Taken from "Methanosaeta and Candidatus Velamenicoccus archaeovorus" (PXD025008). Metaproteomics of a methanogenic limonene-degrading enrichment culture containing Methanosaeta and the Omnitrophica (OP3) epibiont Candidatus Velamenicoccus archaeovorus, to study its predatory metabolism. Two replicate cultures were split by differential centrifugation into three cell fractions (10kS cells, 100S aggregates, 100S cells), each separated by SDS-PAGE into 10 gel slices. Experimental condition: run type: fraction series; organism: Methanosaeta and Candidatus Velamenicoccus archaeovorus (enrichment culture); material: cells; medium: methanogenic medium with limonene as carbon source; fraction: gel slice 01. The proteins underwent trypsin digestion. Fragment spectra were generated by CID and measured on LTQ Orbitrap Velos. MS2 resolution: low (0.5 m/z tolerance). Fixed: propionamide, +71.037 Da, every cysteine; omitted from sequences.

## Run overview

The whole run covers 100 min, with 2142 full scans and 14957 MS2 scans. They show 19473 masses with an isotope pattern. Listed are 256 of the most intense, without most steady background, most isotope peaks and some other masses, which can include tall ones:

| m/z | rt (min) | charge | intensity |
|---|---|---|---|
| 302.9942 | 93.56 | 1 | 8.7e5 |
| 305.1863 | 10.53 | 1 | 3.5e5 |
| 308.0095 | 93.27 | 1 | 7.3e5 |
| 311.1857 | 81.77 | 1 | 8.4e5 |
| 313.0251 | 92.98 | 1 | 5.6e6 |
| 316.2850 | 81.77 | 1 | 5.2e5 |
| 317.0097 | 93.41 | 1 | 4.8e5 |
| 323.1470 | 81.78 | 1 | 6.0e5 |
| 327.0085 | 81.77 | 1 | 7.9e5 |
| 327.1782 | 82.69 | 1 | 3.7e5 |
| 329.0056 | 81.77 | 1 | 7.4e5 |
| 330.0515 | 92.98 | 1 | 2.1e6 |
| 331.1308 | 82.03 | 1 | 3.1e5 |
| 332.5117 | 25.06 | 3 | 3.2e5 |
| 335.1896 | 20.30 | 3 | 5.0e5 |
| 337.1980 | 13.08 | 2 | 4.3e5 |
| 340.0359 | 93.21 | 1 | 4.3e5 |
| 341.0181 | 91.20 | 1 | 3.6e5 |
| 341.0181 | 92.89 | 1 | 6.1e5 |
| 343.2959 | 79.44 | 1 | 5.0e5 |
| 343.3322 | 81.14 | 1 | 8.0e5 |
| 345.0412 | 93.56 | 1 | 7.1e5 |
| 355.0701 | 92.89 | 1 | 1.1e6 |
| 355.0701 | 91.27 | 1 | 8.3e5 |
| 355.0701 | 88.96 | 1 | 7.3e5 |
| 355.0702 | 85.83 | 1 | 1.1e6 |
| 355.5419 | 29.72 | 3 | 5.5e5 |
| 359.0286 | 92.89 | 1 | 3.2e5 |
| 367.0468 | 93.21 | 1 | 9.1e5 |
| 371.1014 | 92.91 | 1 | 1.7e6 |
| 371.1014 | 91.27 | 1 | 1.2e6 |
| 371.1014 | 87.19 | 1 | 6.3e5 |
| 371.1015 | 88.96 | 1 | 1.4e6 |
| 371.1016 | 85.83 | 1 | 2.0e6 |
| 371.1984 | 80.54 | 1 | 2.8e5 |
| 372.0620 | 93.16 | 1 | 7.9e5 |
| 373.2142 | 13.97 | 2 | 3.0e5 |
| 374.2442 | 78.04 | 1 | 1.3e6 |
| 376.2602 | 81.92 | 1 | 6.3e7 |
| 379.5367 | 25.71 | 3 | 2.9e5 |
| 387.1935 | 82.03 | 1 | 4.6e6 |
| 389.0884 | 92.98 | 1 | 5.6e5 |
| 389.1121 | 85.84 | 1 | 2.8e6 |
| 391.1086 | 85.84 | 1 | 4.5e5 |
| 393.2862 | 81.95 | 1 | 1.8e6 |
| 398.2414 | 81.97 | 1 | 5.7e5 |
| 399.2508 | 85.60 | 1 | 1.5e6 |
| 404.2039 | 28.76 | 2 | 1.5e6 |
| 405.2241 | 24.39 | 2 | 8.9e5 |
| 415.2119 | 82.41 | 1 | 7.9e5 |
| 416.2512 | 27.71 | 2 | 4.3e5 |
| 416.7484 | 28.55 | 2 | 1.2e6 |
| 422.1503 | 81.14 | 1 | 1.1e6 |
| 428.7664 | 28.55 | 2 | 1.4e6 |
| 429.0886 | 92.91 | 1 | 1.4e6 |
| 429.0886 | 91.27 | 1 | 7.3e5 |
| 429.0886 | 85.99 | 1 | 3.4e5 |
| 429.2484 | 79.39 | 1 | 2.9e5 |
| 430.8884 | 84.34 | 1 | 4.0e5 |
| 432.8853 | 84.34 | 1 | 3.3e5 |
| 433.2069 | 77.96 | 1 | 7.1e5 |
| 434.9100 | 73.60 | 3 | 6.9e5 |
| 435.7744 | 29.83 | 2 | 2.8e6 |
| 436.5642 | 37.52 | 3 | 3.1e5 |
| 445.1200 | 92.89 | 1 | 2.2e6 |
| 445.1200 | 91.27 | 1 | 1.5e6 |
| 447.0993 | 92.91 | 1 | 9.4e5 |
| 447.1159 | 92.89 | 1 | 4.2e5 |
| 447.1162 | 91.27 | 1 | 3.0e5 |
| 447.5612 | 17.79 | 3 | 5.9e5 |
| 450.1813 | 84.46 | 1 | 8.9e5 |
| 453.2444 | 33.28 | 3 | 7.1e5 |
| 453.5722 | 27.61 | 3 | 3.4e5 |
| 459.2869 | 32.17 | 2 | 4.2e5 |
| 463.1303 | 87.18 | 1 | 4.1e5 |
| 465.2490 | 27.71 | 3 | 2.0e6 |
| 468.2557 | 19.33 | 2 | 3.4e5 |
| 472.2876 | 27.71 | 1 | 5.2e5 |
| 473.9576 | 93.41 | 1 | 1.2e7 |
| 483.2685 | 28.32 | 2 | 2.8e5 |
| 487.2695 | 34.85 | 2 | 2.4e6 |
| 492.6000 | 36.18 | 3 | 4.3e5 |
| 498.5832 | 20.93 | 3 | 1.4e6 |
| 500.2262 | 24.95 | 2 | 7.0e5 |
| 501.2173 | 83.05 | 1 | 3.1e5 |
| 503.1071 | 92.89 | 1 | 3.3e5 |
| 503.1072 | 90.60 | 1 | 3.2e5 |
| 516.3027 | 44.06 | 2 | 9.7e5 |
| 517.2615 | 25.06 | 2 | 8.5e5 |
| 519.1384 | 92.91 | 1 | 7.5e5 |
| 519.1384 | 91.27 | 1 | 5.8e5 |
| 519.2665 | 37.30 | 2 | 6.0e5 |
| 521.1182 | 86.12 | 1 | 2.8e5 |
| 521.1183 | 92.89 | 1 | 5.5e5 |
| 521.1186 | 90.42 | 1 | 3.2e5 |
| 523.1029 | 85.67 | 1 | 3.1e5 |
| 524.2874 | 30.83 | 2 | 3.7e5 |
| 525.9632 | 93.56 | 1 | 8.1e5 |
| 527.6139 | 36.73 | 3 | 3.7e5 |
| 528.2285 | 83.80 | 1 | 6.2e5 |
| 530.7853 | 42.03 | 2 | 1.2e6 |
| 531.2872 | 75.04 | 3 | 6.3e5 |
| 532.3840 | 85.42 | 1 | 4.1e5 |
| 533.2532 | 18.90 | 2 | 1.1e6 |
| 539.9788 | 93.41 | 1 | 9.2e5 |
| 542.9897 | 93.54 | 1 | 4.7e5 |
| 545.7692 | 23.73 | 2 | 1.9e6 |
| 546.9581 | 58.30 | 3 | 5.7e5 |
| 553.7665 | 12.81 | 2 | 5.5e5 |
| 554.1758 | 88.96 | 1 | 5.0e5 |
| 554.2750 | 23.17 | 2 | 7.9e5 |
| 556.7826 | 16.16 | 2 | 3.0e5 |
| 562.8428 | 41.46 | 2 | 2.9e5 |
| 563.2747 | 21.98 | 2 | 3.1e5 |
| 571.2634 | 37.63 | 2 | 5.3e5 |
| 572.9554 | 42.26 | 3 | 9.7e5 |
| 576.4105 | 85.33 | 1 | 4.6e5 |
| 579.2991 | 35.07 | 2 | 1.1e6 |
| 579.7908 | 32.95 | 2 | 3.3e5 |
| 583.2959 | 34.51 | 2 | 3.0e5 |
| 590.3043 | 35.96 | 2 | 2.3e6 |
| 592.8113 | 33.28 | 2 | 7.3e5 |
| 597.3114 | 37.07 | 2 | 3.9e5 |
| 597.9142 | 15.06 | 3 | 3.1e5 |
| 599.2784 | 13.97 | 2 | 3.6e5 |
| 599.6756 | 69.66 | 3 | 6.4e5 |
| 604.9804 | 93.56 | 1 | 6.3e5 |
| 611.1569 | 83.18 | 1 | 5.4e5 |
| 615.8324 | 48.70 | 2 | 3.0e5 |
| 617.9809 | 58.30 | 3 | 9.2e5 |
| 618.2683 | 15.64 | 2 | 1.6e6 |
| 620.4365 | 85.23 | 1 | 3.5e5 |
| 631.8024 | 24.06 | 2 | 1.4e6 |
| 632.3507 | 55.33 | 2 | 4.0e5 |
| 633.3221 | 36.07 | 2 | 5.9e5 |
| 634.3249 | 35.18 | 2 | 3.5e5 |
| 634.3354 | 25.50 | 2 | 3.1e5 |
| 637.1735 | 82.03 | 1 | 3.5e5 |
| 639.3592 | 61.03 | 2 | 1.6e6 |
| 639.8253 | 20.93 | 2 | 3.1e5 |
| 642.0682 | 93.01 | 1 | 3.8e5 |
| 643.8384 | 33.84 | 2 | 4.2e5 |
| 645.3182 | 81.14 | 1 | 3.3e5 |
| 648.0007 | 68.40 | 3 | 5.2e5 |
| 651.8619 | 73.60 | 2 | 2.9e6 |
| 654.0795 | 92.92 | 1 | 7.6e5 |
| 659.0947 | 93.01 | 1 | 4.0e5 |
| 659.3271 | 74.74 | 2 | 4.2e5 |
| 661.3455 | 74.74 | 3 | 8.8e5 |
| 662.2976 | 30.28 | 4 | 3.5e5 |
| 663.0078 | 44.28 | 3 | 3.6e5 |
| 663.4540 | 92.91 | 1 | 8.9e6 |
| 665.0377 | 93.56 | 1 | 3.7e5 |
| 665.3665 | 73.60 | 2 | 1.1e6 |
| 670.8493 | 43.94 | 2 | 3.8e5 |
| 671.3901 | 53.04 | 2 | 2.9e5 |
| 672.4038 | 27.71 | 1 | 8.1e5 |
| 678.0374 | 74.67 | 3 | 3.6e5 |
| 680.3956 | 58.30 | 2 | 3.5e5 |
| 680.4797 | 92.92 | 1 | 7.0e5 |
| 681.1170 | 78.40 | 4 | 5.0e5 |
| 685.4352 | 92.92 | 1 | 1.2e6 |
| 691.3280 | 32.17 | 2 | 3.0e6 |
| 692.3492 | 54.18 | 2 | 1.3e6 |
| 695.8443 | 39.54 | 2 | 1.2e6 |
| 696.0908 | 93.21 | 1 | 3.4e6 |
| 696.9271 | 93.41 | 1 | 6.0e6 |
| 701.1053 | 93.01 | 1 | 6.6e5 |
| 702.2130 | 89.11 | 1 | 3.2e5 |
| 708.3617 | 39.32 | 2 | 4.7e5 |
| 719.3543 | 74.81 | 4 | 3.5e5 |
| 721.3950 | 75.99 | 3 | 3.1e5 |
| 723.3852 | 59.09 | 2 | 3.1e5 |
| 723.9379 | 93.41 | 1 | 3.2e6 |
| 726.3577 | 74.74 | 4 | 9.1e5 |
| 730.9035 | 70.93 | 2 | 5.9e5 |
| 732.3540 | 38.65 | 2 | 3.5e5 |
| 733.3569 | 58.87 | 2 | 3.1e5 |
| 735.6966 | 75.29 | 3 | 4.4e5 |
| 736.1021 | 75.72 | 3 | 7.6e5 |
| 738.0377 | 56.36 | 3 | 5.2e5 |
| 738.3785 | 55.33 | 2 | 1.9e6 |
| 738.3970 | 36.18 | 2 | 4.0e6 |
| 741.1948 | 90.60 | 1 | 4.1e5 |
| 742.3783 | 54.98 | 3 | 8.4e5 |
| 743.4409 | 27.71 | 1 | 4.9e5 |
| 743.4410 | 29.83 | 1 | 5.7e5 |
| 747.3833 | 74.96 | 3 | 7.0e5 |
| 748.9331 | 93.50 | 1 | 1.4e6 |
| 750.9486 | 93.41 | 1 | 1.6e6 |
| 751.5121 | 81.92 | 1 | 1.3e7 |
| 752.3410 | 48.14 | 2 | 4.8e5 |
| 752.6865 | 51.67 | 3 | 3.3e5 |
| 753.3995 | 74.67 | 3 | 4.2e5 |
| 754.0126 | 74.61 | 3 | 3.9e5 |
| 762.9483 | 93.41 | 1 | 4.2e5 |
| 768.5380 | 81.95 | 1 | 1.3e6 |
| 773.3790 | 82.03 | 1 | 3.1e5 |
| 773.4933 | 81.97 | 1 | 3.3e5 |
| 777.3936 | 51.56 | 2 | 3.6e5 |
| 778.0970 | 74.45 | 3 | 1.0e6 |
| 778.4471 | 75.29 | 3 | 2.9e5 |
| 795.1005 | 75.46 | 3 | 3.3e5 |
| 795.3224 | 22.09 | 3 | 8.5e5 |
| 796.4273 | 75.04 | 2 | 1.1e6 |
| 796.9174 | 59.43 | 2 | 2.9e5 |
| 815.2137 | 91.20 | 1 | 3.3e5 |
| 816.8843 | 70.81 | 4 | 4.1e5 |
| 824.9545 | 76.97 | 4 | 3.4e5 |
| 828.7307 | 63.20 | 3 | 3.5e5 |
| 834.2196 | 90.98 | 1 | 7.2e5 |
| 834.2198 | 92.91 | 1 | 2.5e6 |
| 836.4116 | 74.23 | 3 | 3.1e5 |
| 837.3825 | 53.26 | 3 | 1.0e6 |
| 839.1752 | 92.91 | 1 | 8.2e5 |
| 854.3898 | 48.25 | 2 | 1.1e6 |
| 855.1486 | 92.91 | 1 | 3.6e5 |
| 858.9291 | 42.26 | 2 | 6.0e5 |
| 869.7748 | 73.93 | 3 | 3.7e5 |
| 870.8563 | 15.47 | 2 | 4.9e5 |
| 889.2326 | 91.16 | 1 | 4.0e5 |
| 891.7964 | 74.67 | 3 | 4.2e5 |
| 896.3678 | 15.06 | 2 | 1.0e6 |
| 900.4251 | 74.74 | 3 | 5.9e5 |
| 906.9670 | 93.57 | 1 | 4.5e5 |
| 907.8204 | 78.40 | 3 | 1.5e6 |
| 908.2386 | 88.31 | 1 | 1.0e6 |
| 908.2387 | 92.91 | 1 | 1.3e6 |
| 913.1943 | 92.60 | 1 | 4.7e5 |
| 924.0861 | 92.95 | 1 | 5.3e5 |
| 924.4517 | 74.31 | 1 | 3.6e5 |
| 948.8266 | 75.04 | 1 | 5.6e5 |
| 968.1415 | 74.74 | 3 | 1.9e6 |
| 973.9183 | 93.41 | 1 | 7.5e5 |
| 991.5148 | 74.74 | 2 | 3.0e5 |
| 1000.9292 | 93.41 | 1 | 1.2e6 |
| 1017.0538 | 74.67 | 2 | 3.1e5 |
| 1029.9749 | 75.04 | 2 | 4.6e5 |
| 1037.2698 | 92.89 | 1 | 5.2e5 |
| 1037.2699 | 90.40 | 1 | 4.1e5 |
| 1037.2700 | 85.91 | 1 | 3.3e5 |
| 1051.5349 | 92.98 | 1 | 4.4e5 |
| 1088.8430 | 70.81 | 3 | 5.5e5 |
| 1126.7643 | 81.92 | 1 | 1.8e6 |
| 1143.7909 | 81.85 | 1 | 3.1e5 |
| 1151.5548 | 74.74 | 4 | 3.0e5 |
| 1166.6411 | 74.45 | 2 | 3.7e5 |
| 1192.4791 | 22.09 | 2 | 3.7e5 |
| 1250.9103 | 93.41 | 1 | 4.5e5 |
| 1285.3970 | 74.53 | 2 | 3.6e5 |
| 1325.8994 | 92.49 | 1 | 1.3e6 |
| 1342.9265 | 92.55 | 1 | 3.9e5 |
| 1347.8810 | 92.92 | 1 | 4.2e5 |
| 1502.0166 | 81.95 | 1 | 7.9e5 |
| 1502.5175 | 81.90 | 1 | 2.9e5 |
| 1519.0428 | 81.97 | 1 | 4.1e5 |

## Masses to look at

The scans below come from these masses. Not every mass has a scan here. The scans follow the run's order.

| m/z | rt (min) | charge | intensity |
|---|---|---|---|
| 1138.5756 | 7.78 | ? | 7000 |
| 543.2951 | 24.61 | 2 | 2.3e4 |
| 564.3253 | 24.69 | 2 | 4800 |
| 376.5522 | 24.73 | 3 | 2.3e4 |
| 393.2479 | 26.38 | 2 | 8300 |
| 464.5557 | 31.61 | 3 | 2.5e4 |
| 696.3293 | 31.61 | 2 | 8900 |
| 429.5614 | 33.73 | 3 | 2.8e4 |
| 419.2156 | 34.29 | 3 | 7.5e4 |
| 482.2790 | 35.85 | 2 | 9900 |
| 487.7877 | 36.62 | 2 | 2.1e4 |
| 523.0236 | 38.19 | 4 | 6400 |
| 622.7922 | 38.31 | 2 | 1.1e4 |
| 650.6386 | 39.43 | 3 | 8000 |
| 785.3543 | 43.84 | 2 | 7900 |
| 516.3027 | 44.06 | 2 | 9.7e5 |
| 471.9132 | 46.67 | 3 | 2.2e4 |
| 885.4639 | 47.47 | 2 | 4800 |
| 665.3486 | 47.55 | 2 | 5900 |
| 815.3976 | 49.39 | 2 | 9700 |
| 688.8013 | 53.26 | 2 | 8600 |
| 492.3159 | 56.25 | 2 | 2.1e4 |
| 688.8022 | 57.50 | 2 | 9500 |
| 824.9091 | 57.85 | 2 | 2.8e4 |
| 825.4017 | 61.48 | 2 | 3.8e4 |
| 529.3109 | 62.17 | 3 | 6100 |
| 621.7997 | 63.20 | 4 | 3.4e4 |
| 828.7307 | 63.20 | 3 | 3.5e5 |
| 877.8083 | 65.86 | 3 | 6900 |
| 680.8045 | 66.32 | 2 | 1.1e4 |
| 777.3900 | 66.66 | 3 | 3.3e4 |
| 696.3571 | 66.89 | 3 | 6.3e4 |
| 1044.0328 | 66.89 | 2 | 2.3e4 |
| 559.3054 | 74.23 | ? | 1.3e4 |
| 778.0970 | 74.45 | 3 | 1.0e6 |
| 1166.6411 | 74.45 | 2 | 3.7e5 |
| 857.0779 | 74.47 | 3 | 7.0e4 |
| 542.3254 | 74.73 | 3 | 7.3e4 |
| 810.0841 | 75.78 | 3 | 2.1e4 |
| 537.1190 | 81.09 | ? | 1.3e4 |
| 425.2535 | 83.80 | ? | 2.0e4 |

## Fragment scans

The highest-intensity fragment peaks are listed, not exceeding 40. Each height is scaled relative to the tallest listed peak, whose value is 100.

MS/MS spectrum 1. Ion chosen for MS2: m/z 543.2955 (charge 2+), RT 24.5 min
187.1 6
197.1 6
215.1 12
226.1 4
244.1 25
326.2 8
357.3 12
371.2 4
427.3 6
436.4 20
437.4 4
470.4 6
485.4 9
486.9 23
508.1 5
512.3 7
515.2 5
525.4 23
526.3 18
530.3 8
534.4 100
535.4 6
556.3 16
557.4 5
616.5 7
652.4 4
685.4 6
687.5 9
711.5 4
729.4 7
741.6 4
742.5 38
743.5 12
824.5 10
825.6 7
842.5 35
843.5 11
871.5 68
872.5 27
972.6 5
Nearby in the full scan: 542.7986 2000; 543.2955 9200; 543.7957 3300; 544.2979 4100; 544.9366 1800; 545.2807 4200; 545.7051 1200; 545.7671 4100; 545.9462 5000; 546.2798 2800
ID: LTEGEAQIPK
Assignment confidence: almost certain
Competing matches: nothing close
What each peak is:
534.4 p-18(2+)
871.5 y8
742.5 y7
842.5 b8
872.5 y8+i
244.1 y2
486.9 y9(2+)
436.4 y8(2+)
556.3 y5
357.3 y3
215.1 b2
743.5 y7+i
843.5 b8+i
824.5 b8-18
485.4 y4
326.2 b3-18
530.3 b5
512.3 b5-18
729.4 b7
427.3 y8-18(2+)
197.1 b2-18
187.1 a2
685.4 y6
557.4 y5+i
972.6 y9
711.5 b7-18
226.1 y2-18

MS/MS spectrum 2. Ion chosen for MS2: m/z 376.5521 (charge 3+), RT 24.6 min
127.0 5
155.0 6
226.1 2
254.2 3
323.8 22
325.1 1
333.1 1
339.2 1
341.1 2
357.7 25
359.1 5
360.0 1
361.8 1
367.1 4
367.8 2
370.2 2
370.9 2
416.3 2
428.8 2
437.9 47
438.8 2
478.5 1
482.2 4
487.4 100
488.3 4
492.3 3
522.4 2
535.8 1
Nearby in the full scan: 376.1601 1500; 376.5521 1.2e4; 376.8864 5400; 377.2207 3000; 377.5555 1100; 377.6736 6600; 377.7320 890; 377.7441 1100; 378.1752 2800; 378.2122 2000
ID: GPVLDTEIRK
Assignment confidence: almost certain
Competing matches: nothing close
What each peak is:
487.4 y8(2+)
437.9 y7(2+)
357.7 y9(3+)
323.8 y5(2+)
155.0 b2
127.0 a2
367.1 b4
482.2 b5
254.2 b3
416.3 y3

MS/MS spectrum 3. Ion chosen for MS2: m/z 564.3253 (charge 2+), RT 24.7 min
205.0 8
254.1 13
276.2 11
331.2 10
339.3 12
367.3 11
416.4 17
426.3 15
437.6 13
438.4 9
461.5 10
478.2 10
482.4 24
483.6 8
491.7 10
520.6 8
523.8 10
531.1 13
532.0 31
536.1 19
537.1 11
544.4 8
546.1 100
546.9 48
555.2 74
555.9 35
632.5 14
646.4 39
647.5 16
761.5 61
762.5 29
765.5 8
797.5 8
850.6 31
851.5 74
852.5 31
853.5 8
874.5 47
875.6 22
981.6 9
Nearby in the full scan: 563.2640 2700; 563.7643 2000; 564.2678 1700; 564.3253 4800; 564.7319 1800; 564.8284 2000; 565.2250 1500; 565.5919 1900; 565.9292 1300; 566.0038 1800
The same neutral mass as scan 2, at another charge and at about the same time. Recurring here: that scan's b3, b4, b5 and y3.
ID: GPVLDTEIRK
Assignment confidence: almost certain
Competing matches: nothing close
What each peak is:
555.2 p-18(2+)
761.5 y6
874.5 y7
646.4 y5
762.5 y6+i
482.4 b5
875.6 y7+i
536.1 y9(2+)
416.4 y3
647.5 y5+i
254.1 b3
339.3 a4
367.3 b4
981.6 b9
797.5 a8

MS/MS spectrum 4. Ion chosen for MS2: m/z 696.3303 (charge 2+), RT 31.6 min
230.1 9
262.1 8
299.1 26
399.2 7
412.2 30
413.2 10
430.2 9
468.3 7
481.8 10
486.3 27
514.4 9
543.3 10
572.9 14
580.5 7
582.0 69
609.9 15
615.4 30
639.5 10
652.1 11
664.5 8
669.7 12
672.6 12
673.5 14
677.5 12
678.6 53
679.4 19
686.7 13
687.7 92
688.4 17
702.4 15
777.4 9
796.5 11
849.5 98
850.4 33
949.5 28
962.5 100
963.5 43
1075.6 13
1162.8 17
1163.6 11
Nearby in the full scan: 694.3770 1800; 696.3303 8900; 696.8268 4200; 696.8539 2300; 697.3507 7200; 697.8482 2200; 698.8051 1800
ID: NDSILFSESHSR
Assignment confidence: almost certain
Competing matches: nothing close
What each peak is:
962.5 y8
849.5 y7
687.7 p-18(2+)
582.0 y10(2+)
963.5 y8+i
850.4 y7+i
615.4 y5
412.2 b4-18
486.3 y4
299.1 b3-18
1162.8 y10
702.4 y6
572.9 y10-18(2+)
1075.6 y9
1163.6 y10+i
543.3 b5
639.5 y11(2+)
481.8 y8(2+)
777.4 b7
430.2 b4
230.1 b2
262.1 y2
399.2 y3
468.3 y4-18

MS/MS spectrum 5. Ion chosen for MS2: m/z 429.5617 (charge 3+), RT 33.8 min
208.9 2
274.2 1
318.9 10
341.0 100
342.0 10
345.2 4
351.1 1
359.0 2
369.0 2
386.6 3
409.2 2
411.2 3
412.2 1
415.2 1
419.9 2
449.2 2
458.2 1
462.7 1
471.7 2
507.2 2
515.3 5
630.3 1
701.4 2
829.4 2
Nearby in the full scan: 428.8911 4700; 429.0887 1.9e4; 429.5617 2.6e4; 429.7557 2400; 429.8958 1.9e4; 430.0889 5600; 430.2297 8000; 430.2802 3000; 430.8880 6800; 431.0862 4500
ID: QESQQVALDLR
Assignment confidence: about even
Competing matches: nothing close
What each peak is:
515.3 y9(2+)
345.2 b3
386.6 b7(2+)
471.7 y8(2+)

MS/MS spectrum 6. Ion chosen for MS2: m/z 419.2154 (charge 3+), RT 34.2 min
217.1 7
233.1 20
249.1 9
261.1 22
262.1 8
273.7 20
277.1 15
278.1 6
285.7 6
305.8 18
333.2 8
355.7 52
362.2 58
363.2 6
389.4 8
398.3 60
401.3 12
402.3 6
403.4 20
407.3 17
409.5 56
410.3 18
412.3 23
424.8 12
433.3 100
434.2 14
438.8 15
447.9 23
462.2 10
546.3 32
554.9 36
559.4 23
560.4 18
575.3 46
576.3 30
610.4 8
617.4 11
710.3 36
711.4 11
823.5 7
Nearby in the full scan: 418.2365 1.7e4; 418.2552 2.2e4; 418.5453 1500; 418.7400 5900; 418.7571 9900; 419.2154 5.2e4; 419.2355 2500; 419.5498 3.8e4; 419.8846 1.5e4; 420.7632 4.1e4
ID: FGKDFDLASQK
Assignment confidence: almost certain
Competing matches: nothing close
What each peak is:
433.3 y4
362.2 y3
355.7 b6(2+)
710.3 b6
554.9 y10(2+)
546.3 y5
412.3 b7(2+)
447.9 b8(2+)
273.7 y5(2+)
403.4 b7-18(2+)
438.8 b8-18(2+)
434.2 y4+i
711.4 b6+i
462.2 y8(2+)
333.2 b3
823.5 b7
217.1 y4(2+)
363.2 y3+i

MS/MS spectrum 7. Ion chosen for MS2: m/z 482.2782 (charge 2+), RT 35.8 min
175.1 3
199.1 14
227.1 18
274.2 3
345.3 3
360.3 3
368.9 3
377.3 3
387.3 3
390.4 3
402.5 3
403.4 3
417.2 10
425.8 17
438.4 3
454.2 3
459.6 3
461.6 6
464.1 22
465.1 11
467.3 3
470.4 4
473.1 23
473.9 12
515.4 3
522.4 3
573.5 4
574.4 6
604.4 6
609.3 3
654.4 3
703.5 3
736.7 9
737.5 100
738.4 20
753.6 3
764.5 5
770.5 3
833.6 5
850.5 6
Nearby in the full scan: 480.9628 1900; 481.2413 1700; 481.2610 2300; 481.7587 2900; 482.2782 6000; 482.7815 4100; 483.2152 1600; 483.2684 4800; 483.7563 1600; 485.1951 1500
ID: ILYDVVNK
Assignment confidence: almost certain
Competing matches: nothing close
What each peak is:
737.5 y6
473.1 p-18(2+)
738.4 y6+i
227.1 b2
425.8 y7(2+)
199.1 a2
574.4 y5
604.4 b5
850.5 y7
833.6 y7-17
703.5 b6
390.4 b3
360.3 y3

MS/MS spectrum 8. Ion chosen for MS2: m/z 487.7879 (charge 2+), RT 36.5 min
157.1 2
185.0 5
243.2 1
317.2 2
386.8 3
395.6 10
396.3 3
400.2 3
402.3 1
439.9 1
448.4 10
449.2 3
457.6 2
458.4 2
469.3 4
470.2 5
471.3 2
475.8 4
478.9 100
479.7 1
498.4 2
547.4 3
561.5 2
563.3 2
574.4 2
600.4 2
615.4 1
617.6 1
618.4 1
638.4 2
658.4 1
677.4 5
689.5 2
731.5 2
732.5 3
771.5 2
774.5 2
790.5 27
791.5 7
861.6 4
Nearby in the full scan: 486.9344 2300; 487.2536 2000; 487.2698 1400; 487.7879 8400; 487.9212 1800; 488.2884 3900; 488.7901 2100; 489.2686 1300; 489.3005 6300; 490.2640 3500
ID: IATQLMLGK
Assignment confidence: almost certain
Competing matches: nothing close
What each peak is:
478.9 p-18(2+)
790.5 y7
448.4 y4
395.6 y7(2+)
791.5 y7+i
185.0 b2
861.6 y8
449.2 y4+i
396.3 b4-18
561.5 y5

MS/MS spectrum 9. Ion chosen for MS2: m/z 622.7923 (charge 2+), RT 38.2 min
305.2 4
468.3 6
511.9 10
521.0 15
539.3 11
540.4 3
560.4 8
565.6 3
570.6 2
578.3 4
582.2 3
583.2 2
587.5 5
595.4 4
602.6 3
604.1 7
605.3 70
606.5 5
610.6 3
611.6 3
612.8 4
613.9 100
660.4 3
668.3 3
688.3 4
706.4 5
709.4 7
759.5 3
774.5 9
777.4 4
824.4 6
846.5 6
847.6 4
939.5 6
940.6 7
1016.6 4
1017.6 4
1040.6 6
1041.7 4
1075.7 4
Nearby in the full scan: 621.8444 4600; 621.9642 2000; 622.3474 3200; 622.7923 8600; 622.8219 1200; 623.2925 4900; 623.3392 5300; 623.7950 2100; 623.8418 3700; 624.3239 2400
ID: GFTDDGIAYGTK
Assignment confidence: almost certain
Competing matches: nothing close
What each peak is:
613.9 p-18(2+)
521.0 y10(2+)
539.3 y5
511.9 y10-18(2+)
940.6 b9
709.4 y7
1040.6 y10
824.4 y8
468.3 y4
939.5 y9
706.4 b7
777.4 b8
688.3 b7-18
305.2 y3
1041.7 y10+i
759.5 b8-18
540.4 y5+i

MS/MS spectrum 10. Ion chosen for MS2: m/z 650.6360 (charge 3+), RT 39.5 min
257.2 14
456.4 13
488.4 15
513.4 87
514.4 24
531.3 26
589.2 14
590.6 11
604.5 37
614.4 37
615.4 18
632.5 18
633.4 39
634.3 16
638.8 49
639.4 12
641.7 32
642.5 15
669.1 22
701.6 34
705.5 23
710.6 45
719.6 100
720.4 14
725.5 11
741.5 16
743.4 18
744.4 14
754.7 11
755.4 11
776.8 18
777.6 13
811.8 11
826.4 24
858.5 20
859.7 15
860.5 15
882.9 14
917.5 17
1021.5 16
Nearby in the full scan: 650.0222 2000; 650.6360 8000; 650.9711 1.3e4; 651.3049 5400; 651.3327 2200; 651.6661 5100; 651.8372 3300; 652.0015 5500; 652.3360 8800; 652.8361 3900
ID: AYGDHGGLSYGEETPLAGR
Assignment confidence: highly likely
Competing matches: nothing close
What each peak is:
719.6 b14(2+)
513.4 y5
710.6 b14-18(2+)
604.5 b12(2+)
614.4 y6
514.4 y5+i
669.1 b13(2+)
858.5 b9 or y17(2+)
743.4 y7
615.4 y6+i
1021.5 b10
257.2 y5(2+)
725.5 y7-18
590.6 y11(2+)

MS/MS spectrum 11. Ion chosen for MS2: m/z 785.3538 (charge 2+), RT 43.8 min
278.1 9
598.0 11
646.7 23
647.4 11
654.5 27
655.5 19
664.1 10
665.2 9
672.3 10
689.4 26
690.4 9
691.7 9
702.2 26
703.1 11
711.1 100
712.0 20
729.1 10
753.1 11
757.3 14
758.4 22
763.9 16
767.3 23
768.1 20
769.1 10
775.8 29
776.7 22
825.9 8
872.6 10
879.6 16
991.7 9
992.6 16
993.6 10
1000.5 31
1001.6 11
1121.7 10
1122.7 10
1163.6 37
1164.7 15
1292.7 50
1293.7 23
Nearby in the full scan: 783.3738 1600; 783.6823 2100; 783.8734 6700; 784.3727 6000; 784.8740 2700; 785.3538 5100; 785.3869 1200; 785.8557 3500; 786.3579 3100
ID: ILNEMRDQYEQM
Assignment confidence: almost certain
Competing matches: nothing close
What each peak is:
711.1 b11(2+)
1292.7 b10
1163.6 b9
1000.5 b8
1293.7 b10+i
1164.7 b9+i
757.3 b6
1001.6 b8+i
729.1 y11(2+)
672.3 y10(2+)
872.6 b7
278.1 y2

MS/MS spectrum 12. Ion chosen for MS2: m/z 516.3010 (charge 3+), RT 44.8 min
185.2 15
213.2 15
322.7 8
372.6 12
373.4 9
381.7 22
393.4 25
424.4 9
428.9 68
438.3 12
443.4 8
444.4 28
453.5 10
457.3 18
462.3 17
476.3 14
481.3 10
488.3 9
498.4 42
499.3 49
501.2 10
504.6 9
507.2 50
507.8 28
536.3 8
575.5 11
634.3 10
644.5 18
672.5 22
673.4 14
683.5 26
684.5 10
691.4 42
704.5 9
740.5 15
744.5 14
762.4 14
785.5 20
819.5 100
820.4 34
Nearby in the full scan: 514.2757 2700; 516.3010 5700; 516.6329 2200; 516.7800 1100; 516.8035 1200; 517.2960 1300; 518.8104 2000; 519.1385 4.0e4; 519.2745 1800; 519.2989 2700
ID: GKLYPIIAGSALTDK
Assignment confidence: almost certain
Competing matches: nothing close
What each peak is:
428.9 b8(2+)
691.4 y7
393.4 b7(2+)
672.5 b6
381.7 y8(2+)
785.5 b7
457.3 b9(2+)
462.3 b4
476.3 y4
762.4 y8
438.3 y9(2+)
634.3 y6
536.3 b11(2+)

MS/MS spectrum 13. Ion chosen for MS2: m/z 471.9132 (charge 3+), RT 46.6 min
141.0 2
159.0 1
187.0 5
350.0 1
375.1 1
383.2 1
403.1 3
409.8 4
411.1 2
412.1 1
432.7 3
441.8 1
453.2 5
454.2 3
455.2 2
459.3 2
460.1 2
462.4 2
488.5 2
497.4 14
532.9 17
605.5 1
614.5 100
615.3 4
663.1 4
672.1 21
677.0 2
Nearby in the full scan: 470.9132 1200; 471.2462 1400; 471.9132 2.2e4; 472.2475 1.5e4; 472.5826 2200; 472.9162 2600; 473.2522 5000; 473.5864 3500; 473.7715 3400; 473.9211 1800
ID: ADYAETVELFKK
Assignment confidence: highly likely
Competing matches: nothing close
What each peak is:
614.5 y10(2+)
672.1 y11(2+)
532.9 y9(2+)
497.4 y8(2+)
187.0 b2
663.1 y11-18(2+)
432.7 y7(2+)
403.1 b4-18

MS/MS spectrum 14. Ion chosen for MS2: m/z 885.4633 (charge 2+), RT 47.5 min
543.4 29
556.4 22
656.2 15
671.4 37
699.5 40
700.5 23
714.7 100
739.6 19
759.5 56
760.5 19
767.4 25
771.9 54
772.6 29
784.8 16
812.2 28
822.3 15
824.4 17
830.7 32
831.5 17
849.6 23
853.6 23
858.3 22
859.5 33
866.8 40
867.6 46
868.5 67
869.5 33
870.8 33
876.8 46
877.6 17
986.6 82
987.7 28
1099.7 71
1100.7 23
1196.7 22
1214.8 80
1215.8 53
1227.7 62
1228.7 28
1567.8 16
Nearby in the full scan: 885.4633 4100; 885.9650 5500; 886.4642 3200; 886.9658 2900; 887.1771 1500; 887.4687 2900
ID: LNDNVDIVGMRPEIGK
Assignment confidence: almost certain
Competing matches: nothing close
What each peak is:
714.7 y13(2+)
986.6 y9
1214.8 y11
1099.7 y10
1227.7 b11
771.9 y14(2+)
1215.8 y11+i
876.8 p-18(2+)
699.5 y6
671.4 b6
830.7 y7
543.4 y5
987.7 y9+i
1228.7 b11+i
767.4 b7-17
700.5 y6+i
1100.7 y10+i
556.4 b5
1196.7 y11-18
831.5 y7+i

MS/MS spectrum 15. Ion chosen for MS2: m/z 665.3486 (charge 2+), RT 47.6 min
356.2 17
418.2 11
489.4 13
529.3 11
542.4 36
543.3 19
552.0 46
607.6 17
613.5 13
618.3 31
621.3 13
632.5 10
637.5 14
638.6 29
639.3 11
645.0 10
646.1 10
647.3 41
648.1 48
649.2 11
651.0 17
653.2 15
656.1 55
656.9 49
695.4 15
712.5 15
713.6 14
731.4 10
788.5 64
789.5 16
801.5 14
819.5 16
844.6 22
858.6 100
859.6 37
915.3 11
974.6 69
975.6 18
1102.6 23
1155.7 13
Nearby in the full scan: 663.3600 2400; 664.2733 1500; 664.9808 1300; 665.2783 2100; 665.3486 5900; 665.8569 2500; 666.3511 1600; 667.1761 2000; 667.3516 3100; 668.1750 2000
ID: NLQWGIEAAATR
Assignment confidence: almost certain
Competing matches: nothing close
What each peak is:
974.6 y9
788.5 y8
656.1 p-18(2+)
552.0 y10(2+)
542.4 b4
618.3 y6
1102.6 y10
975.6 y9+i
356.2 b3
789.5 y8+i
695.4 b6-17
712.5 b6
1155.7 b11
489.4 y5
418.2 y4
731.4 y7

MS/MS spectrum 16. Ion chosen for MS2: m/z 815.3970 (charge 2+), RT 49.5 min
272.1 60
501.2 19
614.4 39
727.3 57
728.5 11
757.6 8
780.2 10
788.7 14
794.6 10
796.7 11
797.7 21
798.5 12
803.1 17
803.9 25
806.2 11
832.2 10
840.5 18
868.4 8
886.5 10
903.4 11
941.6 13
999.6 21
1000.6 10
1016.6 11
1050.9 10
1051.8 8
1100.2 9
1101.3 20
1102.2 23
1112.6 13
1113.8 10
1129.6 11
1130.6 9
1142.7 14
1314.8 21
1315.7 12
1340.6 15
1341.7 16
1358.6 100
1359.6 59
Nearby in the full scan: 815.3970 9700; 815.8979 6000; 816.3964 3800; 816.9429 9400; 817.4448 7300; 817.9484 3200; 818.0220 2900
ID: WEGDSNTLLINDPR
Assignment confidence: almost certain
Competing matches: nothing close
What each peak is:
1358.6 b12
272.1 y2
1359.6 b12+i
727.3 y6
614.4 y5
1314.8 y12
501.2 y4
840.5 y7
1341.7 b12-17
1340.6 b12-18
1142.7 y10
941.6 y8
1112.6 b10-17
1315.7 y12+i
903.4 b8
1129.6 b10
1016.6 b9
728.5 y6+i
886.5 b8-17
1130.6 b10+i

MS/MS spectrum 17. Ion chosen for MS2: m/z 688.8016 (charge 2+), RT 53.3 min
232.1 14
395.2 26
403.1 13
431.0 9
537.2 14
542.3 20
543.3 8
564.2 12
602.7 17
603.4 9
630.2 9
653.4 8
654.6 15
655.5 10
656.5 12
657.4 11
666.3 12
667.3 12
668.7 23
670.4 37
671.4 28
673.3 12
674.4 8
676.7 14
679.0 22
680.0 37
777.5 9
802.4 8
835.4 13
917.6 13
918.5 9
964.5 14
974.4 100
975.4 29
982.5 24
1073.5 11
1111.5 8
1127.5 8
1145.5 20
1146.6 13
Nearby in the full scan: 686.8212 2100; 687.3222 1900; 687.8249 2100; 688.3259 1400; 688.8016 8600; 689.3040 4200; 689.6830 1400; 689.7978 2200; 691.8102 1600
ID: GDMVGDM[+15.9949]LFYGR
Assignment confidence: almost certain
Competing matches: nothing close
What each peak is:
974.4 y8
680.0 p-18(2+)
975.4 y8+i
395.2 y3
982.5 b9
1145.5 b10
542.3 y4
602.7 y10(2+)
964.5 b9-18
232.1 y2
537.2 y9(2+)
1146.6 b10+i
403.1 b4
835.4 b8
917.6 y7
1073.5 y9
918.5 y7+i
543.3 y4+i
1127.5 b10-18
802.4 y6

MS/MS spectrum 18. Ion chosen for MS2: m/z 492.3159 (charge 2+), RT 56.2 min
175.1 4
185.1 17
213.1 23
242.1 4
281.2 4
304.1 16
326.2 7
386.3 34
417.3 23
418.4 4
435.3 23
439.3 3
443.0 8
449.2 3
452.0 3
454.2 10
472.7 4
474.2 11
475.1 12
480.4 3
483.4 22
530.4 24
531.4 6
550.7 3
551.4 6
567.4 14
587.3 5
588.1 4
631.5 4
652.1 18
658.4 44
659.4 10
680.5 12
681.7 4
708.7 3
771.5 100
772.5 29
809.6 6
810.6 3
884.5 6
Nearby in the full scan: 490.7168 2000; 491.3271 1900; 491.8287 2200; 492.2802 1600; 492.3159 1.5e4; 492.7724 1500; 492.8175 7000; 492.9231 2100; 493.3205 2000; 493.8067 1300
ID: VLLQLLER
Assignment confidence: almost certain
Competing matches: nothing close
What each peak is:
771.5 y6
658.4 y5
386.3 y6(2+)
772.5 y6+i
530.4 y4
417.3 y3
213.1 b2
483.4 p-18(2+)
185.1 a2
304.1 y2
567.4 b5
680.5 b6
659.4 y5+i
454.2 b4
443.0 y7(2+)
326.2 b3
884.5 y7
809.6 b7
531.4 y4+i
175.1 y1
681.7 b6+i
418.4 y3+i
810.6 b7+i

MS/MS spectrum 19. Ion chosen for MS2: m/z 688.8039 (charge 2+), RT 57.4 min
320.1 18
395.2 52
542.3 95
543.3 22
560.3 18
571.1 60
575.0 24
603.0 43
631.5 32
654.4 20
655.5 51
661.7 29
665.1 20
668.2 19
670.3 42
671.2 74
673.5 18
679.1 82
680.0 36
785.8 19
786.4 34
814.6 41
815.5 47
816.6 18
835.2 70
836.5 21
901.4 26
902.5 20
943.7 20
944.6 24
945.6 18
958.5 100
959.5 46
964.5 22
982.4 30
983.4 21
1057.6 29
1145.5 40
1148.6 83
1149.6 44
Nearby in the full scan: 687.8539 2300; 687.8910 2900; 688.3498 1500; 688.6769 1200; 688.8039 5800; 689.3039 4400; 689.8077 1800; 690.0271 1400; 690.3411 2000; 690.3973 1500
Same precursor as scan 17, but 4 min later. A modification may sit on another residue here, which would move the fragments between the two sites. The peaks in common include scan 17's b9, b10, y3, y4 and y10(2+).
ID: GDM[+15.9949]VGDMLFYGR
Assignment confidence: almost certain
Competing matches: nothing close
What each peak is:
958.5 y8
542.3 y4
395.2 y3
655.5 y5
959.5 y8+i
603.0 y10(2+)
1145.5 b10
786.4 y6
982.4 b9
1057.6 y9
901.4 y7
964.5 b9-18
543.3 y4+i
983.4 b9+i
320.1 b3

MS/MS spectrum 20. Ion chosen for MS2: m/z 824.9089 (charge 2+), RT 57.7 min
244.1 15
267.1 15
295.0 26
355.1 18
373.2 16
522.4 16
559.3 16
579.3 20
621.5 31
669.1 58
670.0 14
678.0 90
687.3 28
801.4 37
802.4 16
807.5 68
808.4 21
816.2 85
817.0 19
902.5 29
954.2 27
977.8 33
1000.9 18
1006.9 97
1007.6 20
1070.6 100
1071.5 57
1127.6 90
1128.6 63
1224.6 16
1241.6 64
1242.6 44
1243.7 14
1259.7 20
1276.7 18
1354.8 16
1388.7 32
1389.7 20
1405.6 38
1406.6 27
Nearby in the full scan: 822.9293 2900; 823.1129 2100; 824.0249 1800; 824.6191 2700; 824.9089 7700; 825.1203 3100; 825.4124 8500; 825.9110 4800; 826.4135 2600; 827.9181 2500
ID: FFLNGPATNGAWEPK
Assignment confidence: almost certain
Competing matches: nothing close
What each peak is:
1070.6 y10
678.0 y13(2+)
1127.6 y11
816.2 p-18(2+)
1241.6 y12
1128.6 y11+i
1071.5 y10+i
1242.6 y12+i
1405.6 b13
801.4 y7
1388.7 b13-17
621.5 y12(2+)
902.5 y8
687.3 y6
1406.6 b13+i
295.0 b2
1389.7 b13-17+i
579.3 b5
1259.7 b12-17
1276.7 b12
355.1 y3-18
373.2 y3
559.3 y4
1224.6 y12-17
802.4 y7+i
1354.8 y13
522.4 b4
267.1 a2
244.1 y2

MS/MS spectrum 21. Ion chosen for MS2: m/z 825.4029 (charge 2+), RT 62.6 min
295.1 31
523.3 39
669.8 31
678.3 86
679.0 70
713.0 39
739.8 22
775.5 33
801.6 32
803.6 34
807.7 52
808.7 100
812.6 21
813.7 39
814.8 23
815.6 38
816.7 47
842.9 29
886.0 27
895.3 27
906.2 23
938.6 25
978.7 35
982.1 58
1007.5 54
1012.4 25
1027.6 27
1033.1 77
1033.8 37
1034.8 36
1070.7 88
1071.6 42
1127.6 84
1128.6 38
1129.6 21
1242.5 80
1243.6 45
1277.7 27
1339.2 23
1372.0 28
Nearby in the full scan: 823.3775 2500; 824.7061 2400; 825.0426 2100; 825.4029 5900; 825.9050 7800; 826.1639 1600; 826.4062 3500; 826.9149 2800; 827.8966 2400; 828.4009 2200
Against scan 20, this peptide measures about 0.99 Da heavier. Recurring here: that scan's b2, y7, y10, y11 and y13(2+).
ID: FFLN[+0.9840]GPATNGAWEPK
Assignment confidence: more likely than not
Competing matches: nothing close
What each peak is:
1070.7 y10
678.3 y13(2+)
1127.6 y11
1242.5 y12
816.7 p-18(2+)
1243.6 y12+i
1071.6 y10+i
523.3 b4
1128.6 y11+i
801.6 y7
295.1 b2
1277.7 b12

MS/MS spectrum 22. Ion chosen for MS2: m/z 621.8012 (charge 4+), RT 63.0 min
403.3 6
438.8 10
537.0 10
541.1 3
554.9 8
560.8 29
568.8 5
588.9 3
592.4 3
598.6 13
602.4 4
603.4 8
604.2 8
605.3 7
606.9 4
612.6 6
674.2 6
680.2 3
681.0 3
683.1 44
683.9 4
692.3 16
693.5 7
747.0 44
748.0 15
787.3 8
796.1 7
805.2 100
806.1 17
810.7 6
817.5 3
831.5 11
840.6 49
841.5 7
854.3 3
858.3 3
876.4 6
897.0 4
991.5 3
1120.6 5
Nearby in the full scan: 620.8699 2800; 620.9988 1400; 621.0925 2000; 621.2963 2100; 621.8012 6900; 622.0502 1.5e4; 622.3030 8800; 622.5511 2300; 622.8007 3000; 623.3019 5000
ID: VFSGDDALADEIDDQYKIDINK
Assignment confidence: highly likely
Competing matches: nothing close
What each peak is:
805.2 y13(2+)
840.6 y14(2+)
683.1 y11(2+)
747.0 y20(3+)
560.8 b11(2+) or y14(3+)
692.3 b7
598.6 y15(3+)
831.5 y14-18(2+)
438.8 b9(2+)
537.0 y13(3+)
787.3 b8-18 or b15-18(2+)
693.5 b7+i
876.4 b9
1120.6 b11
897.0 y15(2+)
602.4 y5
991.5 b10
858.3 b9-18

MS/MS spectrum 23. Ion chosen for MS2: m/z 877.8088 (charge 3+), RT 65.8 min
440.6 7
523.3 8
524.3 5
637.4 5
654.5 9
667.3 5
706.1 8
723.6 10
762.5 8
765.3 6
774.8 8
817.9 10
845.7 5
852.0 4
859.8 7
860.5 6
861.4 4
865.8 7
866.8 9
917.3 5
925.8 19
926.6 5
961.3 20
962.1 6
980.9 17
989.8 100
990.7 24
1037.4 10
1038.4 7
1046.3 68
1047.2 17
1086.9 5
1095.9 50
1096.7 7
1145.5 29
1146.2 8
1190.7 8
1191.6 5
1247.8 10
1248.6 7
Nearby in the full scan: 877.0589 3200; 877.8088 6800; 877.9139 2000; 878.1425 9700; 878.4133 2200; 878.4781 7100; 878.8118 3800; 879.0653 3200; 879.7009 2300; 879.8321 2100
ID: ENVVVIGATNSPEDVLDPAILRPGR
Assignment confidence: highly likely
Competing matches: nothing close
What each peak is:
989.8 y19(2+)
1046.3 y20(2+)
1095.9 y21(2+)
1145.5 y22(2+)
961.3 y18(2+) or b19(2+)
925.8 y17(2+) or b18(2+)
980.9 y19-18(2+) or y19-17(2+)
817.9 y15(2+)
654.5 b6
523.3 b5-18
774.8 y14(2+)
637.4 b6-17

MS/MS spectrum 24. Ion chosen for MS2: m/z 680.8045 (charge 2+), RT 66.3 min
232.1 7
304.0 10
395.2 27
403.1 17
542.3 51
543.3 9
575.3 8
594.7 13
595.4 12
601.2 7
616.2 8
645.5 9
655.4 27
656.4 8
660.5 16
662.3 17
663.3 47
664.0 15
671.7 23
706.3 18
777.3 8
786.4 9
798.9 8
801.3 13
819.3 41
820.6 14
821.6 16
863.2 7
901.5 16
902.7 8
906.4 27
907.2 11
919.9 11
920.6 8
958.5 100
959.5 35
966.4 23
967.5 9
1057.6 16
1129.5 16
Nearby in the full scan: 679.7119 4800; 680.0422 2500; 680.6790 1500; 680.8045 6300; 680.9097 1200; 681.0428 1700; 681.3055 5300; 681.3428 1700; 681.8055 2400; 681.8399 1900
Relative to scan 17, the neutral mass is about 15.99 Da lighter. Shared peaks include scan 17's b4, y2, y3 and y4. Shifted by that mass: scan 17's b8 to 819.3, b9 to 966.4, b10 to 1129.5, y6 to 786.4, y7 to 901.5.
ID: GDMVGDMLFYGR
Assignment confidence: almost certain
Competing matches: nothing close
What each peak is:
958.5 y8
542.3 y4
819.3 b8
959.5 y8+i
655.4 y5
395.2 y3
966.4 b9
671.7 p-18(2+)
706.3 b7
403.1 b4
901.5 y7
1057.6 y9
1129.5 b10
801.3 b8-18
304.0 b3
786.4 y6
543.3 y4+i
967.5 b9+i
575.3 b6
656.4 y5+i
902.7 y7+i
232.1 y2

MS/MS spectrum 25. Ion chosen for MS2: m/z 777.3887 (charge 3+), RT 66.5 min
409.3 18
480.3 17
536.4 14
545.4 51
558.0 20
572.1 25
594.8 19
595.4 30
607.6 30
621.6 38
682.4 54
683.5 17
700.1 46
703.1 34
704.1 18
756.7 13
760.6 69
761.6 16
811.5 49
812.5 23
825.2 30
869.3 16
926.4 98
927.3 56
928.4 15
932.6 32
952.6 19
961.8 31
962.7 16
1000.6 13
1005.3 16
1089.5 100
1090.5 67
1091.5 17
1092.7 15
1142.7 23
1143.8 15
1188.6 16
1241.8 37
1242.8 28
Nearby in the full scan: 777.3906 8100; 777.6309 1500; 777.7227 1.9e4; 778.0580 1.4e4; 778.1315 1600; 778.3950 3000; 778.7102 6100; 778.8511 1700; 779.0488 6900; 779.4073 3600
ID: IKIVSEDFPLVYDESDASFR
Assignment confidence: almost certain
Competing matches: nothing close
What each peak is:
1089.5 y9
926.4 y8 or b16(2+)
760.6 b13(2+)
1090.5 y9+i
682.4 y6
545.4 y9(2+)
811.5 y7
700.1 y12(2+)
621.6 b11(2+)
1241.8 b11
703.1 b12(2+)
932.6 b8
961.8 b17(2+)
595.4 y5
825.2 b14(2+)
1242.8 b11+i
572.1 b10(2+)
1142.7 b10
812.5 y7+i
952.6 b17-18(2+)
594.8 y10(2+)
409.3 y3
683.5 y6+i
480.3 y4
1005.3 b18(2+)
1188.6 y10
1143.8 b10+i

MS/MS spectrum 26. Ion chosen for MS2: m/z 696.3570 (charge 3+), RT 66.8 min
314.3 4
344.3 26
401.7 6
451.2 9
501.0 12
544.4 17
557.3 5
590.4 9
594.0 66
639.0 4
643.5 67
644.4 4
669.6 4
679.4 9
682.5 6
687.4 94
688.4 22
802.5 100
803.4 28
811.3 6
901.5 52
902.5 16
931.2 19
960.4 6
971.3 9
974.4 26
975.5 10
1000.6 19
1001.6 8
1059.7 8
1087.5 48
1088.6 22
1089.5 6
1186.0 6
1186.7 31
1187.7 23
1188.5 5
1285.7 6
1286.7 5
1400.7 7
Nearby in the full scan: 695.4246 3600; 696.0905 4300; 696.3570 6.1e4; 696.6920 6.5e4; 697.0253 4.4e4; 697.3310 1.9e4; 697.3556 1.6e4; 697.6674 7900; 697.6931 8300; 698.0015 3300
ID: IIYYEEYIVVDPGDTGLK
Assignment confidence: almost certain
Competing matches: nothing close
What each peak is:
802.5 y8
687.4 y7
643.5 b10(2+)
594.0 b9(2+)
901.5 y9
1087.5 b8
1186.7 b9
803.4 y8+i
344.3 y7(2+)
974.4 b7
1187.7 b9+i
1088.6 b8+i
688.4 y7+i
1000.6 y10
931.2 y16(2+)
544.4 b8(2+)
902.5 y9+i
501.0 y10(2+)
975.5 b7+i
971.3 b17(2+)
451.2 y9(2+)
590.4 y6
1001.6 y10+i
1059.7 a8
1400.7 b11
401.7 y8(2+)
811.3 b6
1285.7 b10
682.5 b5
1286.7 b10+i
557.3 y11(2+)
639.0 y12(2+)

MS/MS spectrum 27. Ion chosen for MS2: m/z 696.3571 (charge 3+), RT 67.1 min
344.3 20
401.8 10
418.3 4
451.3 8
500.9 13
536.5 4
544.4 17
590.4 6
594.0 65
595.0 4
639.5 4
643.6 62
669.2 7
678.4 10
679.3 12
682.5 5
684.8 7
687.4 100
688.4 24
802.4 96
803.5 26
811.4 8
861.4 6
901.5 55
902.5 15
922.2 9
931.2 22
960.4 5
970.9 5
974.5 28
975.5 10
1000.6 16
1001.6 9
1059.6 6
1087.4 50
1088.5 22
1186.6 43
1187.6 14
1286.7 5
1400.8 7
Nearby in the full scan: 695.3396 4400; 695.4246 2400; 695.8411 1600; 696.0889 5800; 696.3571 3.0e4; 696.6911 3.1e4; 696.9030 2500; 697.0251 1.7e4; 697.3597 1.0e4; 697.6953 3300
Same precursor as scan 26 and at about the same time. The peaks in common include that scan's y7(2+), y8, y8(2+), y9, y9(2+), y10, y10(2+) and y16(2+).
ID: IIYYEEYIVVDPGDTGLK
Assignment confidence: almost certain
Competing matches: nothing close
What each peak is:
687.4 y7
802.4 y8
594.0 b9(2+)
643.6 b10(2+)
901.5 y9
1087.4 b8
1186.6 b9
974.5 b7
803.5 y8+i
688.4 y7+i
931.2 y16(2+)
1088.5 b8+i
344.3 y7(2+)
544.4 b8(2+)
1000.6 y10
902.5 y9+i
1187.6 b9+i
500.9 y10(2+)
975.5 b7+i
401.8 y8(2+)
1001.6 y10+i
922.2 y16-18(2+)
811.4 b6
451.3 y9(2+)
1400.8 b11
590.4 y6
1059.6 a8
682.5 b5
970.9 b17(2+)
418.3 y4

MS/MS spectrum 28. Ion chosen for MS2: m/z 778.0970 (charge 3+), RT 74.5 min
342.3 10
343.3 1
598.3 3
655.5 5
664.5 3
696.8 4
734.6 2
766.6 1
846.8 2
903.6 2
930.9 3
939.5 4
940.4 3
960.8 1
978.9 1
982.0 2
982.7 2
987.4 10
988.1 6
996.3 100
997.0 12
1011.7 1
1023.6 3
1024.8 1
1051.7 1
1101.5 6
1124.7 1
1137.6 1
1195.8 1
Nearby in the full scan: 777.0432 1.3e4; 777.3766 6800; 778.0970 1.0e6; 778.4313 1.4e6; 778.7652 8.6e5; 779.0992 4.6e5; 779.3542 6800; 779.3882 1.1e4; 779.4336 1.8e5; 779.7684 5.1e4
ID: ALGKPTGDLSALANPDAVDAIPLI
Assignment confidence: highly likely
Competing matches: nothing close
What each peak is:
996.3 b21(2+)
987.4 b21-18(2+) or b21-17(2+)
342.3 y3
1101.5 b23(2+)
655.5 b14(2+)
939.5 b20(2+)
1023.6 y10
598.3 b13(2+)
846.8 b18(2+)
1124.7 b12

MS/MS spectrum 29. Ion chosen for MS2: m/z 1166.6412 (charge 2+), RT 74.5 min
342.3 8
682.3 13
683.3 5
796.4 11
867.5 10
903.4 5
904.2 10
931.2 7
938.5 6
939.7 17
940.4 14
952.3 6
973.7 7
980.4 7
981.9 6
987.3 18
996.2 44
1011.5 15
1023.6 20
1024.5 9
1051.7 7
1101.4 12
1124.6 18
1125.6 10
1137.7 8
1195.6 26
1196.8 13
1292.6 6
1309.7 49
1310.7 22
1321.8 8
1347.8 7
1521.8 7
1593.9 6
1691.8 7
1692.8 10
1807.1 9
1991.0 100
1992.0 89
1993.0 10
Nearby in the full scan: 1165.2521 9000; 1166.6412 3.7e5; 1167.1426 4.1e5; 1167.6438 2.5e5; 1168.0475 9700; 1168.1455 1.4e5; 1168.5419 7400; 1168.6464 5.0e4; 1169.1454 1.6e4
The same neutral mass as scan 28, in a different charge state and at about the same time. Shared peaks include scan 28's b12, b20(2+), b21(2+), b23(2+), y3 and y10.
ID: ALGKPTGDLSALANPDAVDAIPLI
Assignment confidence: highly likely
Competing matches: nothing close
What each peak is:
1991.0 b21
1992.0 b21+i
1309.7 b14
996.2 b21(2+)
1195.6 b13
1310.7 b14+i
1023.6 y10
1124.6 b12
939.7 b20(2+)
1011.5 b11
940.4 b10
1196.8 b13+i
1101.4 b23(2+)
904.2 b19(2+)
1125.6 b12+i
1807.1 b19
1024.5 y10+i
342.3 y3
1137.7 y11
1321.8 y13
1521.8 b16
1691.8 b18
1292.6 b14-17

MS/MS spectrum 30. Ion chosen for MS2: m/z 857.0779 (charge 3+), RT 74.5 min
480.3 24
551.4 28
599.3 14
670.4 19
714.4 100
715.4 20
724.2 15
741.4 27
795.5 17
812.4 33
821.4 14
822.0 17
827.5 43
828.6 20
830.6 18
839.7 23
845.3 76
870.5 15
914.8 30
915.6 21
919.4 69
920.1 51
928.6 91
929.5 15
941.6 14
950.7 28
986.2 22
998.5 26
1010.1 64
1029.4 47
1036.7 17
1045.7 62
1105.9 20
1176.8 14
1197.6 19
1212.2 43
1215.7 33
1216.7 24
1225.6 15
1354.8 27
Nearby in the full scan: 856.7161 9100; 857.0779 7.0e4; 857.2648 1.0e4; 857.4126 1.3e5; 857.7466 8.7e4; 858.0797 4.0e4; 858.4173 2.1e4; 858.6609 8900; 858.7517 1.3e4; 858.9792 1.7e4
ID: NNLQEAAAGENLEWTTLYADFAK
Assignment confidence: almost certain
Competing matches: nothing close
What each peak is:
714.4 y6
928.6 y8 or b17(2+)
919.4 b17-18(2+)
1010.1 b18(2+)
1045.7 b19(2+)
1029.4 y9
1212.2 b22(2+)
827.5 y7
812.4 b8
1215.7 y10
914.8 y16(2+)
551.4 y5
950.7 y17(2+)
741.4 b7
1354.8 b13
998.5 b10
1216.7 y10+i
480.3 y4
986.2 y18(2+)
715.4 y6+i
828.6 y7+i
1197.6 y10-18
670.4 b6
1036.7 b19-18(2+)
1225.6 b12
870.5 y15-18(2+)
599.3 b5
941.6 y17-18(2+)
821.4 b15(2+)
1176.8 b21(2+)

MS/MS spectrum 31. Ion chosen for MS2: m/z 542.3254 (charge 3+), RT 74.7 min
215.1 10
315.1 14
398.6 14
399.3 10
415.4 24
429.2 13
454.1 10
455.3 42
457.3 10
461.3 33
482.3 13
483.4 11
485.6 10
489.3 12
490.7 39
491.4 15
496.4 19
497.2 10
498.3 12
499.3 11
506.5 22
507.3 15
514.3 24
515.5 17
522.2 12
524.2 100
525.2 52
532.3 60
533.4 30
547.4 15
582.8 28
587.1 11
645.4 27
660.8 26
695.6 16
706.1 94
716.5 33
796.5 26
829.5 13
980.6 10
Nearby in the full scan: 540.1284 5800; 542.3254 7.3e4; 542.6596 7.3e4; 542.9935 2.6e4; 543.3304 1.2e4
ID: TLLAVNLAIALAQEGK
Assignment confidence: almost certain
Competing matches: nothing close
What each peak is:
706.1 y14(2+)
532.3 y5
455.3 b9(2+)
490.7 b10(2+)
716.5 y7
461.3 y4
645.4 y6
796.5 b8
514.3 y5-18
415.4 y8(2+)
547.4 b11(2+)
829.5 y8
498.3 b5 or y10-18(2+)
215.1 b2
399.3 b4
980.6 b10

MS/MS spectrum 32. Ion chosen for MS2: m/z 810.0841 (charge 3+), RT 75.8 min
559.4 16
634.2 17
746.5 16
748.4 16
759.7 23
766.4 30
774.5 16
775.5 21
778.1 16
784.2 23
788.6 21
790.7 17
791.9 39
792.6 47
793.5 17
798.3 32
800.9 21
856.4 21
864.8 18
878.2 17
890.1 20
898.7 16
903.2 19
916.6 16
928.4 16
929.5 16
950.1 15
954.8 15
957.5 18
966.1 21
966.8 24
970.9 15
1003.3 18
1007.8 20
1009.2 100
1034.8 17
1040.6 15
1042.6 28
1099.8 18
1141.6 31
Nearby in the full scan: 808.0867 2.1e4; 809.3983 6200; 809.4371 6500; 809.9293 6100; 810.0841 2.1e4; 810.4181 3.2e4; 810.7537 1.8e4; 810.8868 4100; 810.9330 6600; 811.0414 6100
ID: FYQDLVDFITSGPSVSLVVEGR
Assignment confidence: highly likely
Competing matches: nothing close
What each peak is:
1141.6 b9
766.4 b6
1042.6 y10
1034.8 b19(2+)
559.4 y5
748.4 b6-18
774.5 y15(2+)

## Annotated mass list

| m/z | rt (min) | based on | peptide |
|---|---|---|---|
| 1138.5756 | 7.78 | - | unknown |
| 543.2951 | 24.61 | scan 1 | LTEGEAQIPK |
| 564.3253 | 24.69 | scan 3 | GPVLDTEIRK |
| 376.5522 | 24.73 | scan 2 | GPVLDTEIRK |
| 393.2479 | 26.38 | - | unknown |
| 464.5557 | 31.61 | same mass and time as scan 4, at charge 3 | NDSILFSESHSR |
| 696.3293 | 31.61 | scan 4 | NDSILFSESHSR |
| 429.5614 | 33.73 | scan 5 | QESQQVALDLR (uncertain) |
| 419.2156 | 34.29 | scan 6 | FGKDFDLASQK |
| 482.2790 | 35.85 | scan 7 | ILYDVVNK |
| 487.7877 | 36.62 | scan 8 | IATQLMLGK |
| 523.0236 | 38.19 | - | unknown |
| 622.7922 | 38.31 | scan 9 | GFTDDGIAYGTK |
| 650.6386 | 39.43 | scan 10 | AYGDHGGLSYGEETPLAGR |
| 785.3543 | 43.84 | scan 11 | ILNEMRDQYEQM |
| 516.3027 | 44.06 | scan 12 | GKLYPIIAGSALTDK |
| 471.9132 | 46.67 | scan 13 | ADYAETVELFKK |
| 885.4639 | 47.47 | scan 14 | LNDNVDIVGMRPEIGK |
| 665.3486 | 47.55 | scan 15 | NLQWGIEAAATR |
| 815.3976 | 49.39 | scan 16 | WEGDSNTLLINDPR |
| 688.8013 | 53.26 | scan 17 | GDMVGDM[+15.9949]LFYGR |
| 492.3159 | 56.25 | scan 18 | VLLQLLER |
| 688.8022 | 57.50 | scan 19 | GDM[+15.9949]VGDMLFYGR |
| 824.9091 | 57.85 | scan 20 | FFLNGPATNGAWEPK |
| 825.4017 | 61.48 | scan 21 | FFLN[+0.9840]GPATNGAWEPK (uncertain) |
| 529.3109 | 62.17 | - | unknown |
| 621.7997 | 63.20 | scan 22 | VFSGDDALADEIDDQYKIDINK |
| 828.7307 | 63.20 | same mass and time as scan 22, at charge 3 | VFSGDDALADEIDDQYKIDINK |
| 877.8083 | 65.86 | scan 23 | ENVVVIGATNSPEDVLDPAILRPGR |
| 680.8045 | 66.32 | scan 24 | GDMVGDMLFYGR |
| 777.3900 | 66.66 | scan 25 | IKIVSEDFPLVYDESDASFR |
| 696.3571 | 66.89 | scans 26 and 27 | IIYYEEYIVVDPGDTGLK |
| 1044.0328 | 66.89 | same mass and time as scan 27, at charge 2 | IIYYEEYIVVDPGDTGLK |
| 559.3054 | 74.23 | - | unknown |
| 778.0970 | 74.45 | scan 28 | ALGKPTGDLSALANPDAVDAIPLI |
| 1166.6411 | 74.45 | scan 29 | ALGKPTGDLSALANPDAVDAIPLI |
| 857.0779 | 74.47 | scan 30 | NNLQEAAAGENLEWTTLYADFAK |
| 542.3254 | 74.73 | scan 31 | TLLAVNLAIALAQEGK |
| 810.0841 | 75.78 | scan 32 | FYQDLVDFITSGPSVSLVVEGR |
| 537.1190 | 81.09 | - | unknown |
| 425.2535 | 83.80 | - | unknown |